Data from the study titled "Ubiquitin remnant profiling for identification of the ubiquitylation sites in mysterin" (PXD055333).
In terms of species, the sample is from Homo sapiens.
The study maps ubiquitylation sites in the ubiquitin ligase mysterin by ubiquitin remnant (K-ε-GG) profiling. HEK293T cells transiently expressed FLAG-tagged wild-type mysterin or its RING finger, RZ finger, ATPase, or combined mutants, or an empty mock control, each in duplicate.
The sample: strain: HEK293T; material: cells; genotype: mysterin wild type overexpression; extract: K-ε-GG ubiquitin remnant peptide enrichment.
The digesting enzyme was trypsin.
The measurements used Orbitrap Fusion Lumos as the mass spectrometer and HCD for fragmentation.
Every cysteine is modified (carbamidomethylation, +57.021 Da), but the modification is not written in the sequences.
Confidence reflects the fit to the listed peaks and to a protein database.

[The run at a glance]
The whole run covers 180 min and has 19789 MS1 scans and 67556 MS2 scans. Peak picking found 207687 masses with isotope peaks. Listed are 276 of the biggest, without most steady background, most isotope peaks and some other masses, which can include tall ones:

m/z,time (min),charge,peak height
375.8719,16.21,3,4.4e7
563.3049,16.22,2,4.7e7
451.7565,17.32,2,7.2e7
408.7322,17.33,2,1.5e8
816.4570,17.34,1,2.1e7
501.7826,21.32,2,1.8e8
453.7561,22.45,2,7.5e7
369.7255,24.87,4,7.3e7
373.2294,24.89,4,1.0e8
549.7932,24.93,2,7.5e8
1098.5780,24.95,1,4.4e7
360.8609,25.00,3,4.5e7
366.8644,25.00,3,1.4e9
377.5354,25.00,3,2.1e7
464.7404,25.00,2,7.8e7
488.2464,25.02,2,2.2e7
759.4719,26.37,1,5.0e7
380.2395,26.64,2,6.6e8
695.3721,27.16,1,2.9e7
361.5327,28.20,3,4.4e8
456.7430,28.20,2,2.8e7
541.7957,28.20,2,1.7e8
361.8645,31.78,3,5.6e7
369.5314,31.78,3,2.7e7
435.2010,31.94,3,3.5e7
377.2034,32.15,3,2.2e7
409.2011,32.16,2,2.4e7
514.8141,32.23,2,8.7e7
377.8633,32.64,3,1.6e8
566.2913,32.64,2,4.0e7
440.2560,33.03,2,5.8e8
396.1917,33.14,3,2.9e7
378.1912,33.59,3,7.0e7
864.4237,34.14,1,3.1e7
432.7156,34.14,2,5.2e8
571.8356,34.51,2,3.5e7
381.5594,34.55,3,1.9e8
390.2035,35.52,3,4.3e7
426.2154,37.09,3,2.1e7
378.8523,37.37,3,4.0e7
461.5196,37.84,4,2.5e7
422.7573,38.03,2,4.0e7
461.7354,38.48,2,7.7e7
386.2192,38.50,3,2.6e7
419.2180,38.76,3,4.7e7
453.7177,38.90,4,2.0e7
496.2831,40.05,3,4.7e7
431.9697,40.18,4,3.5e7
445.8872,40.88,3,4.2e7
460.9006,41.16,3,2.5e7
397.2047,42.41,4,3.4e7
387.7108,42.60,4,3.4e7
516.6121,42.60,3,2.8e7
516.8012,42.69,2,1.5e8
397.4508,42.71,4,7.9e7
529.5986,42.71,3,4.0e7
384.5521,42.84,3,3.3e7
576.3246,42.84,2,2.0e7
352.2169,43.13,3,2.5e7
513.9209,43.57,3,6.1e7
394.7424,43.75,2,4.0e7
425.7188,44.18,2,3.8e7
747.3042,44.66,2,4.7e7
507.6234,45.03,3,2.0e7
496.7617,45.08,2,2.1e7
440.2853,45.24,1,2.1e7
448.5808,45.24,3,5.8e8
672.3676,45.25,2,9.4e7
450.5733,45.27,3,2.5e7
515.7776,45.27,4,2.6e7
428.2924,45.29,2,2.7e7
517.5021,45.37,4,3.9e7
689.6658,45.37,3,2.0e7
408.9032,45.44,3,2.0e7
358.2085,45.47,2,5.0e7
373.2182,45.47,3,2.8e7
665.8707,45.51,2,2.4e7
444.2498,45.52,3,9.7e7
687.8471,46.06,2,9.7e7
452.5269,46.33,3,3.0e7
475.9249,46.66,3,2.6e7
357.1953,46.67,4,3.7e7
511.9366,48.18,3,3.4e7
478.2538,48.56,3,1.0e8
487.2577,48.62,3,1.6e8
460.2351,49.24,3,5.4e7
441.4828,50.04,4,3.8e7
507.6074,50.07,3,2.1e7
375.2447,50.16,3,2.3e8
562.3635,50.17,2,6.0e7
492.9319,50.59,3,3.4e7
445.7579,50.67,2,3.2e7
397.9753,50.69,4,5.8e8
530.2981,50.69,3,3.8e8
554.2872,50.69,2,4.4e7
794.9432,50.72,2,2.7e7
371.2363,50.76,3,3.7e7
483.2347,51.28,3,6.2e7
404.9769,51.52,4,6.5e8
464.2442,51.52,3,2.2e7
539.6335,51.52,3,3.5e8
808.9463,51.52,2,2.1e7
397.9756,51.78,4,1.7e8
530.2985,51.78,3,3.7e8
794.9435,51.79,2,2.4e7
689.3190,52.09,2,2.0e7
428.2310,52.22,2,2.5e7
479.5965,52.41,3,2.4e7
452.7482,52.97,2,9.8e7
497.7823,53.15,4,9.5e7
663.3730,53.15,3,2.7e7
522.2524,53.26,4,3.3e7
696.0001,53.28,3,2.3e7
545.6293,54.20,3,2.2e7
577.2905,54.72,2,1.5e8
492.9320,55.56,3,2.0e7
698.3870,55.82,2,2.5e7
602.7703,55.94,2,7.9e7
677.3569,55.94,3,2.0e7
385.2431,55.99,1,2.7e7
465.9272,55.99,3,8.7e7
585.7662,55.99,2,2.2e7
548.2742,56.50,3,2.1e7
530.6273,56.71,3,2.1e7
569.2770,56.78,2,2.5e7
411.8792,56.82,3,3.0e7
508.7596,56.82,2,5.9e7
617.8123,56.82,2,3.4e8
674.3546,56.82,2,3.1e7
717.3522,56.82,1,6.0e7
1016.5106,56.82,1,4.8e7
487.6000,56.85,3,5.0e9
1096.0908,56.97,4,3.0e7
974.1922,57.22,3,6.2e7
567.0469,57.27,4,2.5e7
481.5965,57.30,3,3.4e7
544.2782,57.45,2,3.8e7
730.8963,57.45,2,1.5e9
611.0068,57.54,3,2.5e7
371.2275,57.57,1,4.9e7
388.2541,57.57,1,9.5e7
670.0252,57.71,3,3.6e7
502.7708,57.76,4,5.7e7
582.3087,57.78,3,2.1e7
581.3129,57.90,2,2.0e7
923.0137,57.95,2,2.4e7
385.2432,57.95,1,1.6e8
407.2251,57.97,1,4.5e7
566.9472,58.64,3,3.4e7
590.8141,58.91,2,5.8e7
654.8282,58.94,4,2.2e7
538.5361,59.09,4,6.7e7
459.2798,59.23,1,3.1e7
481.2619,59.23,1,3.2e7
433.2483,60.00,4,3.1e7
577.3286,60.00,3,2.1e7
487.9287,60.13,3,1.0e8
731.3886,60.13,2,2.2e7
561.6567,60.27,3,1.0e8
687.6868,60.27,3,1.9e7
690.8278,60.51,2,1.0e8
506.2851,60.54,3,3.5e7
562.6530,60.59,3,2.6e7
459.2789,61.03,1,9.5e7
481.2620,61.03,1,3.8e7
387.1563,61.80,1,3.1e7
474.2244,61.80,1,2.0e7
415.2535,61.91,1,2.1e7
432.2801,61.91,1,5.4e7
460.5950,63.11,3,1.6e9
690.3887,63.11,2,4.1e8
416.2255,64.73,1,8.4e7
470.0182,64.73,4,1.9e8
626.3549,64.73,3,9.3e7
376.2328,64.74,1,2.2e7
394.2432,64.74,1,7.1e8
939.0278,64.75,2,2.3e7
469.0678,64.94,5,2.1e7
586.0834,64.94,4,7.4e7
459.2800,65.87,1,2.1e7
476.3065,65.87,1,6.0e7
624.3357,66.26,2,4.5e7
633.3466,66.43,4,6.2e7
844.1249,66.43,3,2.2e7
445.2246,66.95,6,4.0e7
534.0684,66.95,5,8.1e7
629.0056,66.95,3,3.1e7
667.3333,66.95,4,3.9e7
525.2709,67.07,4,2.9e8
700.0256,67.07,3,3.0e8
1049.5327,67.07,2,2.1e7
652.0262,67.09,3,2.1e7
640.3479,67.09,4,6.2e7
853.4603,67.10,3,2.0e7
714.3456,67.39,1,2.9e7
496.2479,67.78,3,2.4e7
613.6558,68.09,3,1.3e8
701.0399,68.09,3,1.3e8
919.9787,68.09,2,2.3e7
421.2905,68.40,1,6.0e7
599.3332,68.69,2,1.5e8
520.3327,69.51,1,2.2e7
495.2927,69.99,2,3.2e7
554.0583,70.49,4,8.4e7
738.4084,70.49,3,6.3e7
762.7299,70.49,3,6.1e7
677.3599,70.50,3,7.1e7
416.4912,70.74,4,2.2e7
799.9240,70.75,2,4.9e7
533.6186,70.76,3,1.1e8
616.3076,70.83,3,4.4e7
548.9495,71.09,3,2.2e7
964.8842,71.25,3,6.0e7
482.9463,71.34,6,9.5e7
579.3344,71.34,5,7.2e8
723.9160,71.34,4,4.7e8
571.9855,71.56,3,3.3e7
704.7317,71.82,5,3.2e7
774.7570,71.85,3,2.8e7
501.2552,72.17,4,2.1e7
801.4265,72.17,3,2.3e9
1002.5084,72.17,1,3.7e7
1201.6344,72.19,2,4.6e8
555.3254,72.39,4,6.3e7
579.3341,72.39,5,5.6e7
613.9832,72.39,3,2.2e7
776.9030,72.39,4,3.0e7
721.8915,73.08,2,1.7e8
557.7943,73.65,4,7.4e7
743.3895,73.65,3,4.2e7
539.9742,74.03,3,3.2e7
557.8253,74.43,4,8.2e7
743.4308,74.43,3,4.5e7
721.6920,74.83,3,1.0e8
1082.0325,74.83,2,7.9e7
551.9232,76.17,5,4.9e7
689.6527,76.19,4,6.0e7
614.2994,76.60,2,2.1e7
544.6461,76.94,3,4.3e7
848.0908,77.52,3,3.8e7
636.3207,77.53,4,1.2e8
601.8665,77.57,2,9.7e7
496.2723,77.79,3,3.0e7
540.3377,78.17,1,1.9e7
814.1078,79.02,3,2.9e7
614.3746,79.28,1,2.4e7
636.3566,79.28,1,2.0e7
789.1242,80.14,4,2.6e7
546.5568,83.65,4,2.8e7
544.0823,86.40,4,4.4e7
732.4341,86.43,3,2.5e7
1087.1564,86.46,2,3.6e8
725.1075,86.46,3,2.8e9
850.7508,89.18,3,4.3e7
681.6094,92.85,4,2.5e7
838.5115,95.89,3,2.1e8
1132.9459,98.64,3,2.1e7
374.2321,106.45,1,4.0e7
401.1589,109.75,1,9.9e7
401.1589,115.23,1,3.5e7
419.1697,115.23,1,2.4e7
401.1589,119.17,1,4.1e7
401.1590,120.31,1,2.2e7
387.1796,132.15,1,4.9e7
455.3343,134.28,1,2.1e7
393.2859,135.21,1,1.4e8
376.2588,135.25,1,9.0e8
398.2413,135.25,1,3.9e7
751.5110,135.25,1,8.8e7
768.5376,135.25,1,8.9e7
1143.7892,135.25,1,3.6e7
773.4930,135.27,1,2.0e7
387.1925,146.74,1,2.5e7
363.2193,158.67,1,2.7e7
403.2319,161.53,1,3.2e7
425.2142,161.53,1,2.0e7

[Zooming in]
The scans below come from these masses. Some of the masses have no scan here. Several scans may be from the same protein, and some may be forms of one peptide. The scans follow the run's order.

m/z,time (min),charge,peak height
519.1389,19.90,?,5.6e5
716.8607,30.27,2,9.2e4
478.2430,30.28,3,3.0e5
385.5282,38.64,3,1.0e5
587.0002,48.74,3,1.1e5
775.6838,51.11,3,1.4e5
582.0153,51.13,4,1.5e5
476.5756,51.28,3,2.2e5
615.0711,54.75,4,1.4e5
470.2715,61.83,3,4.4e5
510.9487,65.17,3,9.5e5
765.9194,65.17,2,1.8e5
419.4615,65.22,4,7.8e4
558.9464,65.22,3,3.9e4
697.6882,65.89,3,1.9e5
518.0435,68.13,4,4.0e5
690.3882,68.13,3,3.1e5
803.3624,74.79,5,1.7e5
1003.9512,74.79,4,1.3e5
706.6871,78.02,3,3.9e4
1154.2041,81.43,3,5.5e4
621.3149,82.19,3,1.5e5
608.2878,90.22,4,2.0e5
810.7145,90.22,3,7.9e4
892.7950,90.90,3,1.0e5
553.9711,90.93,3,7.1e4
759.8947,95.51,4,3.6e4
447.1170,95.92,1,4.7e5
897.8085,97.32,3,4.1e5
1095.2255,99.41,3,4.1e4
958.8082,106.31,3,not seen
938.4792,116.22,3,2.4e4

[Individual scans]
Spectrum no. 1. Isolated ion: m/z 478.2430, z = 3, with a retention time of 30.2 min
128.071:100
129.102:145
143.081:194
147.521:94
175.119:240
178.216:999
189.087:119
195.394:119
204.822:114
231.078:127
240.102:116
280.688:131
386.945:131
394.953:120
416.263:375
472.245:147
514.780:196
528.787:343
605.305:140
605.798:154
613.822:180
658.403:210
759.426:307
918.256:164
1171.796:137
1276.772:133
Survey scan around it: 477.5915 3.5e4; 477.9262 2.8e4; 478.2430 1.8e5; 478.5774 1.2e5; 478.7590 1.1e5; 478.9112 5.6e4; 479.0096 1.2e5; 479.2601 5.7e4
Rank 1: STQENNTK[GG]QLR, 90%
Peak assignments: y_1 = 175.119 | y_3 = 416.263 | y_4 = 658.403 | b_2 = 189.087 | y_9-H2O^2 = 613.822 | precursor-H2O^3 = 472.245

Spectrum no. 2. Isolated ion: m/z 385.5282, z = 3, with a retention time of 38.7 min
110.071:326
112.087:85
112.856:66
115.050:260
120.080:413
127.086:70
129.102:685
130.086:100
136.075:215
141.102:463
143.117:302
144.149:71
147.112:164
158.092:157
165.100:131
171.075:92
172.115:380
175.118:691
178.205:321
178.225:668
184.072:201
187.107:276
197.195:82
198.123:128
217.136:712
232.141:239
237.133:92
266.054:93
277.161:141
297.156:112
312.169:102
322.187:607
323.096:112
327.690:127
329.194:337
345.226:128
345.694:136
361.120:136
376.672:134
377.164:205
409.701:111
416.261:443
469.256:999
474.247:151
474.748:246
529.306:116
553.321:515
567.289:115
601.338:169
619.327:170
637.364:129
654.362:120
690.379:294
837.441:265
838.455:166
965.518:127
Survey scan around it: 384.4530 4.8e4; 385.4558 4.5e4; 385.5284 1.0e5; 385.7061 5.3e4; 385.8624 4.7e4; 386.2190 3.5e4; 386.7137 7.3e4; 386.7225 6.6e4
Rank 1: NNQSK[GG]FFR, 90%
Peak assignments: y_1 = 175.118 | y_2 = 322.187 | y_3 = 469.256 | y_1-NH3 = 158.092 | immonium R-NH3 = 112.087 | immonium F = 120.080

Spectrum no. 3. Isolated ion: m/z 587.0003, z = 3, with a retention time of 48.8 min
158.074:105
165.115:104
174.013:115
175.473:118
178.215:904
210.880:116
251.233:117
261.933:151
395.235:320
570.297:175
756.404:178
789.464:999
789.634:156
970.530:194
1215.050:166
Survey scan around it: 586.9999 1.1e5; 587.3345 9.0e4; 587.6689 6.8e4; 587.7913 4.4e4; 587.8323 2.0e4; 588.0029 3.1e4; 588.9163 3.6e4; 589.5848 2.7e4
Rank 1: K[GG]KQEQLTPGVVYVR, 40% / KK[GG]QEQLTPGVVYVR, 15%
The fragments leave the site open.
Peak assignments for the leading candidate: y_7 = 789.464 | y_7^2 = 395.235 | b_5 = 756.404 | b_7 = 970.530

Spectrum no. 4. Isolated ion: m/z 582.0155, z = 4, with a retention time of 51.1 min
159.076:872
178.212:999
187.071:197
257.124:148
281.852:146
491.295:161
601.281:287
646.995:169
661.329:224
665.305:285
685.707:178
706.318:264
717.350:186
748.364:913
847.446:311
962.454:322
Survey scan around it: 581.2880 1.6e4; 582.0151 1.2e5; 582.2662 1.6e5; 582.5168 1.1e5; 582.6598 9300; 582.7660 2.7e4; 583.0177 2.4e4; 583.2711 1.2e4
Rank 1: DAFK[GG]SNDSQQQDVSEFTHK, 90%
Peak assignments: y_5 = 661.329 | y_6 = 748.364 | y_7 = 847.446 | y_8 = 962.454 | y_12^2 = 717.350 | b_2 = 187.071 | y_10-NH3^2 = 601.281 | y_11-NH3^2 = 665.305 | a_2 = 159.076 | QQ internal = 257.124

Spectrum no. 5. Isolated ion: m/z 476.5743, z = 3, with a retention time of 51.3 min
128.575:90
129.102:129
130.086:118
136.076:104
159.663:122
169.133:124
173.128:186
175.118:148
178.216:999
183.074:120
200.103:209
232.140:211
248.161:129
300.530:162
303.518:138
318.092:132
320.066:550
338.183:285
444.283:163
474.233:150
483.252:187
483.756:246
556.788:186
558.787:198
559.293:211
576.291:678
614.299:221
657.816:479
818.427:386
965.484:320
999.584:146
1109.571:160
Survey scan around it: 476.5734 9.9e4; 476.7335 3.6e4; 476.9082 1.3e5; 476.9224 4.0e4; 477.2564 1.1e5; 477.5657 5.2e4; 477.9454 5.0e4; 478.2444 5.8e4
Rank 1: LSDFFK[GG]THYR, 99%
Peak assignments: y_1 = 175.118 | y_2 = 338.183 | y_4 = 576.291 | y_5 = 818.427 | y_6^2 = 483.252 | y_7^2 = 556.788 | y_8^2 = 614.299 | y_9^2 = 657.816 | a_2 = 173.128 | immonium Y = 136.076

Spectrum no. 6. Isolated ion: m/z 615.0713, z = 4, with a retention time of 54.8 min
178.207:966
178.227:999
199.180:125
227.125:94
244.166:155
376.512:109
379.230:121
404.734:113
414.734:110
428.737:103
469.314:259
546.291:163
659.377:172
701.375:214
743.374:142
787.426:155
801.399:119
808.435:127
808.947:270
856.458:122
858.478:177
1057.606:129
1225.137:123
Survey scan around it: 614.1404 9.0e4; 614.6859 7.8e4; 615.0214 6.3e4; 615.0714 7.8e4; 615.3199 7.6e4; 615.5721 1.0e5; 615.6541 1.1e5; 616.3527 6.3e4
Rank 1: K[GG]KNEELEQLYQDQEVPKPK, 35% / KK[GG]NEELEQLYQDQEVPKPK, 25%
The fragments leave the site open.
Peak assignments for the leading candidate: y_2 = 244.166 | y_4 = 469.314 | y_13^2 = 801.399 | b_5 = 743.374 | b_6 = 856.458 | b_6^2 = 428.737 | y_7-NH3^2 = 404.734

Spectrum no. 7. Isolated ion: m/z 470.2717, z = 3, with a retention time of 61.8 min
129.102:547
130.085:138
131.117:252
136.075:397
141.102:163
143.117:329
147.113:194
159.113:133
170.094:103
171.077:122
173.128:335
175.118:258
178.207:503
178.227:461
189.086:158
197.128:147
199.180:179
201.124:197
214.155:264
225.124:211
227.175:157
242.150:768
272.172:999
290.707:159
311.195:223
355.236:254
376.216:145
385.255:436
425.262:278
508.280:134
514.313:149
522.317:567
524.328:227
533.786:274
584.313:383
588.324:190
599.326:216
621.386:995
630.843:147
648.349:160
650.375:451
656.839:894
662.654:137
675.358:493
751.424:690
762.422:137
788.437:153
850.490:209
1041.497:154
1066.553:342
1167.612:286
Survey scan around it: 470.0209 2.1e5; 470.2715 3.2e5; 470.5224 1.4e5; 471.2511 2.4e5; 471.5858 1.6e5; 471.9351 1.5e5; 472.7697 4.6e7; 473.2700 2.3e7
Rank 1: LKTSEVTQHLPR, 90%
Peak assignments: y_1 = 175.118 | y_2 = 272.172 | y_3 = 385.255 | y_4 = 522.317 | y_5 = 650.375 | y_6 = 751.424 | y_6^2 = 376.216 | y_7 = 850.490 | y_9 = 1066.553 | y_9^2 = 533.786 | y_10 = 1167.612 | y_10^2 = 584.313 | y_11^2 = 648.349

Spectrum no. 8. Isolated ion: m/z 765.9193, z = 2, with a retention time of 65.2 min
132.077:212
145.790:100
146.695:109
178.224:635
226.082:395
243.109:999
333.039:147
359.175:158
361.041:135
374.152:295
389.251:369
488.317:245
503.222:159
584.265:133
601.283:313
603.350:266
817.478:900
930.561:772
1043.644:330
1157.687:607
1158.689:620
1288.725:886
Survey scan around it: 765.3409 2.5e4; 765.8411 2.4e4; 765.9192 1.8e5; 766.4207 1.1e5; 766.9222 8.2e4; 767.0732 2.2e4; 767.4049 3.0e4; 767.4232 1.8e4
Rank 1: NQMNLLTLDVK[GG]K, 90% / NQMNLLTLDVKK[GG], 10%
The fragments leave the site open.
Peak assignments for the leading candidate: y_2 = 389.251 | y_3 = 488.317 | y_4 = 603.350 | y_6 = 817.478 | y_7 = 930.561 | y_8 = 1043.644 | y_9 = 1157.687 | y_10 = 1288.725 | b_2 = 243.109 | b_3 = 374.152 | b_5 = 601.283 | b_2-NH3 = 226.082 | MNL internal = 359.175 | y_9 isotope = 1158.689

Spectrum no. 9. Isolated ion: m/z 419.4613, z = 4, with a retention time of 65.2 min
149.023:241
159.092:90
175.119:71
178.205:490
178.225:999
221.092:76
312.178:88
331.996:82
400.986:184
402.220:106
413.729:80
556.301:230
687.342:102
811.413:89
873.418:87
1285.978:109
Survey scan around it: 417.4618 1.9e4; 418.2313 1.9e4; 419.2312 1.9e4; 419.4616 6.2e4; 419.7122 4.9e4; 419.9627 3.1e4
Rank 1: YGIK[GG]PEWMMIHR, 99%
Peak assignments: y_1 = 175.119 | y_2 = 312.178 | y_4 = 556.301 | y_5 = 687.342 | y_6 = 873.418 | b_2 = 221.092 | immonium W = 159.092

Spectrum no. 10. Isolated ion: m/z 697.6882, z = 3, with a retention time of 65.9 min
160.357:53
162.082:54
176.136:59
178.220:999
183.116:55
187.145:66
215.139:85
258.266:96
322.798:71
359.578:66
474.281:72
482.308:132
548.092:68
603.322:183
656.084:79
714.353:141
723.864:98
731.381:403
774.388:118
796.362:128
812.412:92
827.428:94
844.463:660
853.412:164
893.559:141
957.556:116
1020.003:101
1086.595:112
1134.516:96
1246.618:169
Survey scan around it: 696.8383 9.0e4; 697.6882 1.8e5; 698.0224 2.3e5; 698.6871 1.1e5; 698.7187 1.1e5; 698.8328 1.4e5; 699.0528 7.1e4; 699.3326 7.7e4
Rank 1: LTNSQTSLCEILQEK[GG]GR, 99%
Peak assignments: y_3 = 474.281 | y_4 = 603.322 | y_5 = 731.381 | y_6 = 844.463 | y_7 = 957.556 | y_8 = 1086.595 | y_9 = 1246.618 | y_11^2 = 723.864 | y_12^2 = 774.388 | b_2 = 215.139 | b_10 = 1134.516 | b_7-H2O = 714.353 | b_8-H2O = 827.428 | a_2 = 187.145

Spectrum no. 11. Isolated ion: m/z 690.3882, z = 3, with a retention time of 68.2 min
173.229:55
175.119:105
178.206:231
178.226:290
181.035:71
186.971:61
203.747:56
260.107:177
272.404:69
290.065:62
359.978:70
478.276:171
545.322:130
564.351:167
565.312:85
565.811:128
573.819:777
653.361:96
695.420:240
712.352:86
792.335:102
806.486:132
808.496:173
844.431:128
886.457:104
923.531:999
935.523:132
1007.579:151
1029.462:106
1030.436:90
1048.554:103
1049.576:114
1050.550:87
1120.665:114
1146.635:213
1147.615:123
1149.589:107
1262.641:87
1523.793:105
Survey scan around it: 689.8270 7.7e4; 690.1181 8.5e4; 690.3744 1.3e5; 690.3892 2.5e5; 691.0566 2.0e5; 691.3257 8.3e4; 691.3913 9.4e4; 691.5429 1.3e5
Rank 1: RPQVTLLDPNEK[GG]YLLR, 99%
Peak assignments: y_1 = 175.119 | y_4 = 564.351 | y_5 = 806.486 | y_6 = 935.523 | y_7 = 1049.576 | y_8 = 1146.635 | y_8^2 = 573.819 | b_6 = 695.420 | b_7 = 808.496 | b_8 = 923.531 | b_5-NH3 = 565.312

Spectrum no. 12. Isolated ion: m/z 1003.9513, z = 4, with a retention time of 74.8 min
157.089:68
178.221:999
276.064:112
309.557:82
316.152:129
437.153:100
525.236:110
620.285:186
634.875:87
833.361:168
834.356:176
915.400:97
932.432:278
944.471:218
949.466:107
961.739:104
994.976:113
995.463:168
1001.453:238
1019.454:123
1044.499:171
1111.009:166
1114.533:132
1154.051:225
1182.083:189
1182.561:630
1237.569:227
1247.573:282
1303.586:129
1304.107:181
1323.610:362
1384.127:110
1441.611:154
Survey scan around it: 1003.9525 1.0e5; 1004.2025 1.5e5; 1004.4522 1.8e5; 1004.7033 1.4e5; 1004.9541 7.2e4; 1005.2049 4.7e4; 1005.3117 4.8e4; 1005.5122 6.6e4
Rank 1: EAFHSNFVSLDCDQGSMVTQHGK[GG]PMFTQVCVEGR, 90%
Peak assignments: y_5 = 620.285 | y_11 = 1323.610 | y_16^2 = 994.976 | y_17^2 = 1044.499 | y_22^2 = 1303.586 | b_7 = 833.361 | b_8 = 932.432 | b_9 = 1019.454 | b_11 = 1247.573 | y_21-NH3^2 = 1237.569 | b_8-NH3 = 915.400 | b_9-H2O = 1001.453 | b_10-H2O = 1114.533 | SLD internal = 316.152

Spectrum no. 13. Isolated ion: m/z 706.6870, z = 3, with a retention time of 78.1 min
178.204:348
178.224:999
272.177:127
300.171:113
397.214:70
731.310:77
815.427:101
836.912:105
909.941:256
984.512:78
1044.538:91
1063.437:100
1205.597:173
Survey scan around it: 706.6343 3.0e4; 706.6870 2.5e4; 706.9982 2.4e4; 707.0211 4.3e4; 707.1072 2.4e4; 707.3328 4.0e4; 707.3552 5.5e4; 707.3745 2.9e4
Rank 1: LWFTLDHPPK[GG]DWAYSK, 60%
Peak assignments: y_3 = 397.214 | y_9 = 1205.597 | y_14^2 = 909.941 | b_2 = 300.171 | a_2 = 272.177

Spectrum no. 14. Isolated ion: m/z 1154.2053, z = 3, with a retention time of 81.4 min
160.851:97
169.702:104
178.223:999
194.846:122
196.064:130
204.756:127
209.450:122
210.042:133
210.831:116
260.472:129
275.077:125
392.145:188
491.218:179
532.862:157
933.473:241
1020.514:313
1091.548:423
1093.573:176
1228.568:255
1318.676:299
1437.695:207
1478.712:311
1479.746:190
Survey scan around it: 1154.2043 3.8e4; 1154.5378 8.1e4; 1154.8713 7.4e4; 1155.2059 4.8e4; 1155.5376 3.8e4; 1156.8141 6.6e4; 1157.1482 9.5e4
Rank 1: FEDVVNQSSPK[GG]NCTVYCGGIASGLTDQLMR, 60%
Peak assignments: y_8 = 933.473 | y_9 = 1020.514 | y_10 = 1091.548 | y_13 = 1318.676 | y_14 = 1478.712 | b_3 = 392.145 | b_4 = 491.218

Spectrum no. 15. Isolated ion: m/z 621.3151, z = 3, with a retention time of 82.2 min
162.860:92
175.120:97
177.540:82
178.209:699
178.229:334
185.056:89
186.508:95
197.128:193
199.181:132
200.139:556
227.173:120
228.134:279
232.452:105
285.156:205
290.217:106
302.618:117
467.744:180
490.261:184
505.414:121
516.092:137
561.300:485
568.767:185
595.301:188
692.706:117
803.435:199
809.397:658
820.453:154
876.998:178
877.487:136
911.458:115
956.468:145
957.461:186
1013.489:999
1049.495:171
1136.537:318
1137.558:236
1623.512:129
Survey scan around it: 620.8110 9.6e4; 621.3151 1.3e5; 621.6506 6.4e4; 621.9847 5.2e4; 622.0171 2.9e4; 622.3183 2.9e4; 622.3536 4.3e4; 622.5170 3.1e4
Rank 1: QLEELLSDMK[GG]ADVTR, 99%
Peak assignments: y_1 = 175.120 | y_4 = 490.261 | y_5 = 561.300 | y_6 = 803.435 | y_7^2 = 467.744 | y_8 = 1049.495 | y_9 = 1136.537 | y_9^2 = 568.767 | b_5-H2O = 595.301

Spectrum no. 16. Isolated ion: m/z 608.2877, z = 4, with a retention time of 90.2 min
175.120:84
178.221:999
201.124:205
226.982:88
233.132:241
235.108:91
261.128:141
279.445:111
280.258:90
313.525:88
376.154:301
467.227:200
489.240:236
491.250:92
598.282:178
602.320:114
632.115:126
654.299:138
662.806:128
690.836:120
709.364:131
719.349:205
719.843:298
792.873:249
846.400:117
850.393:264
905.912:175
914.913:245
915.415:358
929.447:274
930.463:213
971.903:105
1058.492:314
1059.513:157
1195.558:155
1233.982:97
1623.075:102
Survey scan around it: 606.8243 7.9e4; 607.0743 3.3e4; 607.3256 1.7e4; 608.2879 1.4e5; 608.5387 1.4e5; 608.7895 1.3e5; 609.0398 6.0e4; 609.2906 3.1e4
Rank 1: M[Oxidation]LDLLEDFLEHEGYK[GG]YER, 99%
Peak assignments: y_1 = 175.120 | y_3 = 467.227 | y_4 = 709.364 | y_6 = 929.447 | y_7 = 1058.492 | y_8 = 1195.558 | y_8^2 = 598.282 | y_9^2 = 662.806 | y_10^2 = 719.349 | y_11^2 = 792.873 | y_12^2 = 850.393 | y_13^2 = 914.913 | b_2 = 261.128 | b_3 = 376.154 | b_4 = 489.240 | b_5 = 602.320 | b_7 = 846.400 | y_9-NH3^2 = 654.299 | y_13-H2O^2 = 905.912 | a_2 = 233.132 | y_13^2 isotope = 915.415

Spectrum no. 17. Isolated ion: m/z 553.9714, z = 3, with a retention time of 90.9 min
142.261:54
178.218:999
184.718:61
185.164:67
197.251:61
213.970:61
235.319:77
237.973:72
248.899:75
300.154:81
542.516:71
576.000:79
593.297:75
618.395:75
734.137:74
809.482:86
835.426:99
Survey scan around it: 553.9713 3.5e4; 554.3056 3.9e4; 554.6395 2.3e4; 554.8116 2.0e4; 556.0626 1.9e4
Rank 1: VLK[GG]QLEELLSDMK, 60%
Peak assignments: y_5 = 593.297 | y_7 = 835.426 | a_2 = 185.164

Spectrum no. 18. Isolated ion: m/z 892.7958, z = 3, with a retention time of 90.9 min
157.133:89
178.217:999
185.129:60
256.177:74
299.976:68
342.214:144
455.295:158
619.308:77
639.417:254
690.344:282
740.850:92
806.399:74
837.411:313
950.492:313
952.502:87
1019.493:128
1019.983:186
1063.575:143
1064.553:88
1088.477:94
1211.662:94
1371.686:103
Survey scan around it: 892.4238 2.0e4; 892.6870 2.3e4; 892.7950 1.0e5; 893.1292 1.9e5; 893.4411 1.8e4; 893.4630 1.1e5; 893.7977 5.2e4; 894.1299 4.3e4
Rank 1: AILK[GG]VPEDPTQCFLLFANQTEK, 90%
Peak assignments: y_5 = 619.308 | y_6 = 690.344 | y_7 = 837.411 | y_8 = 950.492 | y_9 = 1063.575 | y_17^2 = 1019.493 | b_2 = 185.129 | b_5 = 639.417 | a_2 = 157.133 | K[GG]V internal = 342.214 | LK[GG]V internal = 455.295

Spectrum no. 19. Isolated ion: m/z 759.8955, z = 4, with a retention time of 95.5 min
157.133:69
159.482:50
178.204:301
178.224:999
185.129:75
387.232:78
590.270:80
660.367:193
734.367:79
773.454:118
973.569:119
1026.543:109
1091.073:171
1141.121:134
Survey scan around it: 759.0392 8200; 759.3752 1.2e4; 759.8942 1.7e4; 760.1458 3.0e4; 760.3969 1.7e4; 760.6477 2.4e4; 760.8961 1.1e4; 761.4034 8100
Rank 1: IATEDDLVEMQGYK[GG]DKLSIIGEVLSR, 30% / IATEDDLVEMQGYKDK[GG]LSIIGEVLSR, 25%
The fragments leave the site open.
Peak assignments for the leading candidate: y_6 = 660.367 | y_7 = 773.454 | y_7^2 = 387.232 | y_9 = 973.569 | b_2 = 185.129 | a_2 = 157.133

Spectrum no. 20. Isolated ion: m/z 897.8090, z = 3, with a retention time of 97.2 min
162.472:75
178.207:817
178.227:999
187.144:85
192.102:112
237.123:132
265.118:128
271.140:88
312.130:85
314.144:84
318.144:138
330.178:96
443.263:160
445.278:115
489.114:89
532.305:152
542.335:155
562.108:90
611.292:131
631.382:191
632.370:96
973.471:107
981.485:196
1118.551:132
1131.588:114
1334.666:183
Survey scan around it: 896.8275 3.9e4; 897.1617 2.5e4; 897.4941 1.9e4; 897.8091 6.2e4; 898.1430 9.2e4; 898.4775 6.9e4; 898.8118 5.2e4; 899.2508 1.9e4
Rank 1: YTALDKWTNQLNSLNQAVVSK[GG]LA, 90%
Peak assignments: y_3 = 445.278 | y_4 = 532.305 | y_5 = 631.382 | b_2 = 265.118 | b_10^2 = 611.292 | b_11 = 1334.666 | b_17^2 = 981.485 | b_3-H2O = 318.144 | a_2 = 237.123 | NQA internal = 314.144 | SK[GG]L internal = 443.263

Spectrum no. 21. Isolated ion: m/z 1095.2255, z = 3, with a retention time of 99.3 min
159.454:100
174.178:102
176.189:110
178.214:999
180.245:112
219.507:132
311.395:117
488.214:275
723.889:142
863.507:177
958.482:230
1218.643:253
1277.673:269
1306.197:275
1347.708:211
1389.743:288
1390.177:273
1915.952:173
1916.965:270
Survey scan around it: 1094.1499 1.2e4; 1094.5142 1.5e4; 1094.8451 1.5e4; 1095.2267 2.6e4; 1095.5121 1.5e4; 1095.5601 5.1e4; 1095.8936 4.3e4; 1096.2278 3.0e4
Rank 1: [Acetyl]-ATFSGPAGPILSLNPQEDVEFQK[GG]EVAQVR, 60%
Peak assignments: y_10 = 1347.708 | y_11^2 = 723.889 | y_15 = 1915.952 | y_15^2 = 958.482 | y_24^2 = 1389.743 | b_5-H2O = 488.214 | y_15 isotope = 1916.965

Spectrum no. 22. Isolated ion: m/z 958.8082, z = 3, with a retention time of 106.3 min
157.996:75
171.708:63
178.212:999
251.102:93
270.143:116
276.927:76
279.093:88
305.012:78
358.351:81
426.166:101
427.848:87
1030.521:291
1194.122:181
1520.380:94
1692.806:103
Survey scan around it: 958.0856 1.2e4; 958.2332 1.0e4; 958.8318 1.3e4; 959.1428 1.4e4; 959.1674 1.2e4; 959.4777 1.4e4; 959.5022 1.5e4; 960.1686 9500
Rank 1: DYFFK[GG]PPINQFSLNFLDQELER, 60%
Peak assignments: y_17^2 = 1030.521 | b_2 = 279.093 | b_3 = 426.166 | a_2 = 251.102

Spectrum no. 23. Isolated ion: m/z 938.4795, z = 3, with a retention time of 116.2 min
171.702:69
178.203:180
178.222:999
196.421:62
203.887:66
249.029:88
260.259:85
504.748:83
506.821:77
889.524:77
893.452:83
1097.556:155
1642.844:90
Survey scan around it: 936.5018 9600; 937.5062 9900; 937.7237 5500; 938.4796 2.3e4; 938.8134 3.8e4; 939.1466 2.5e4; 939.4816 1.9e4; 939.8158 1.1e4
Rank 1: MQQIEEVSILFADIVGFTK[GG]MSANK, 55% / MQQIEEVSILFADIVGFTKMSANK[GG], 5%
The fragments leave the site open.
Peak assignments for the leading candidate: y_7 = 893.452 | y_9 = 1097.556 | y_14 = 1642.844

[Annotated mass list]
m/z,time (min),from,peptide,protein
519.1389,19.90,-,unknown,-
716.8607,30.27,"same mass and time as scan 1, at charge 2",STQENNTK[GG]QLR,TIAL1
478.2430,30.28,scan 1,STQENNTK[GG]QLR,TIAL1
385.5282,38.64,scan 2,NNQSK[GG]FFR,CHD4 (or a close relative)
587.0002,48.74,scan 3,K[GG]KQEQLTPGVVYVR (only a guess),"NIFK, if the peptide is right"
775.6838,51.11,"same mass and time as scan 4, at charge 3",DAFK[GG]SNDSQQQDVSEFTHK,USP25
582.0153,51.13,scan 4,DAFK[GG]SNDSQQQDVSEFTHK,USP25
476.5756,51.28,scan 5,LSDFFK[GG]THYR,SSRP1
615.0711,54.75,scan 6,K[GG]KNEELEQLYQDQEVPKPK (only a guess),"PNPO, if the peptide is right"
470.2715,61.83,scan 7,LKTSEVTQHLPR,PTPN9
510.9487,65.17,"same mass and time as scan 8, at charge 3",NQMNLLTLDVK[GG]K (site uncertain),MFN1
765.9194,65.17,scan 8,NQMNLLTLDVK[GG]K (site uncertain),MFN1
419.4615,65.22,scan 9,YGIK[GG]PEWMMIHR,CHD4 (or a close relative)
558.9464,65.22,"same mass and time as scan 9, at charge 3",YGIK[GG]PEWMMIHR,CHD4 (or a close relative)
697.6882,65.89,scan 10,LTNSQTSLCEILQEK[GG]GR,ADCY9
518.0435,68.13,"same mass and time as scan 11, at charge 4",RPQVTLLDPNEK[GG]YLLR,CYB5R1
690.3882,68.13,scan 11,RPQVTLLDPNEK[GG]YLLR,CYB5R1
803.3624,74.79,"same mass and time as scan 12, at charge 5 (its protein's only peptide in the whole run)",EAFHSNFVSLDCDQGSMVTQHGK[GG]PMFTQVCVEGR,LDB1 (rests on one peptide)
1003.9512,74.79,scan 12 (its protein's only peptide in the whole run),EAFHSNFVSLDCDQGSMVTQHGK[GG]PMFTQVCVEGR,LDB1 (rests on one peptide)
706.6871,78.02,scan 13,LWFTLDHPPK[GG]DWAYSK (uncertain),"CYB5R1, if the peptide is right"
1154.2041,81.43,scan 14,FEDVVNQSSPK[GG]NCTVYCGGIASGLTDQLMR (uncertain),"TIAL1, if the peptide is right"
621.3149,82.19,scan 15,QLEELLSDMK[GG]ADVTR,CHD4 (or a close relative)
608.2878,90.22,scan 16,M[Oxidation]LDLLEDFLEHEGYK[GG]YER,CHD4
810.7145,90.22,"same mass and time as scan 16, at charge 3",M[Oxidation]LDLLEDFLEHEGYK[GG]YER,CHD4
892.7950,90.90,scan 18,AILK[GG]VPEDPTQCFLLFANQTEK,CYB5R1
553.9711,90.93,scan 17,VLK[GG]QLEELLSDMK (uncertain),"CHD4, if the peptide is right"
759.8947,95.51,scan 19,IATEDDLVEMQGYK[GG]DKLSIIGEVLSR (only a guess),"MFN1, if the peptide is right"
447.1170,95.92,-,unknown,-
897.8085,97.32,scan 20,YTALDKWTNQLNSLNQAVVSK[GG]LA,COPS2
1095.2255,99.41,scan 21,[Acetyl]-ATFSGPAGPILSLNPQEDVEFQK[GG]EVAQVR (uncertain),"NIFK, if the peptide is right"
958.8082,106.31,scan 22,DYFFK[GG]PPINQFSLNFLDQELER (uncertain),"ADCY9, if the peptide is right"
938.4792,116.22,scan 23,MQQIEEVSILFADIVGFTK[GG]MSANK (uncertain),"ADCY9, if the peptide is right"

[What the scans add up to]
- Scans 2, 9, 15 and 16: 4 peptides of Chromodomain-helicase-DNA-binding protein 4 (CHD4, Q14839). These scans cover residues 615-626, 880-887, 1078-1095 and 1856-1870 of its 1912 residues. 3 of the peptides could also come from a close relative. Scan 17 may belong here too.
- Scans 11 and 18: 2 peptides of NADH-cytochrome b5 reductase 1 (CYB5R1, Q9UHQ9). These scans cover residues 35-50 and 197-218 of its 305 residues. Scan 13 may belong here too.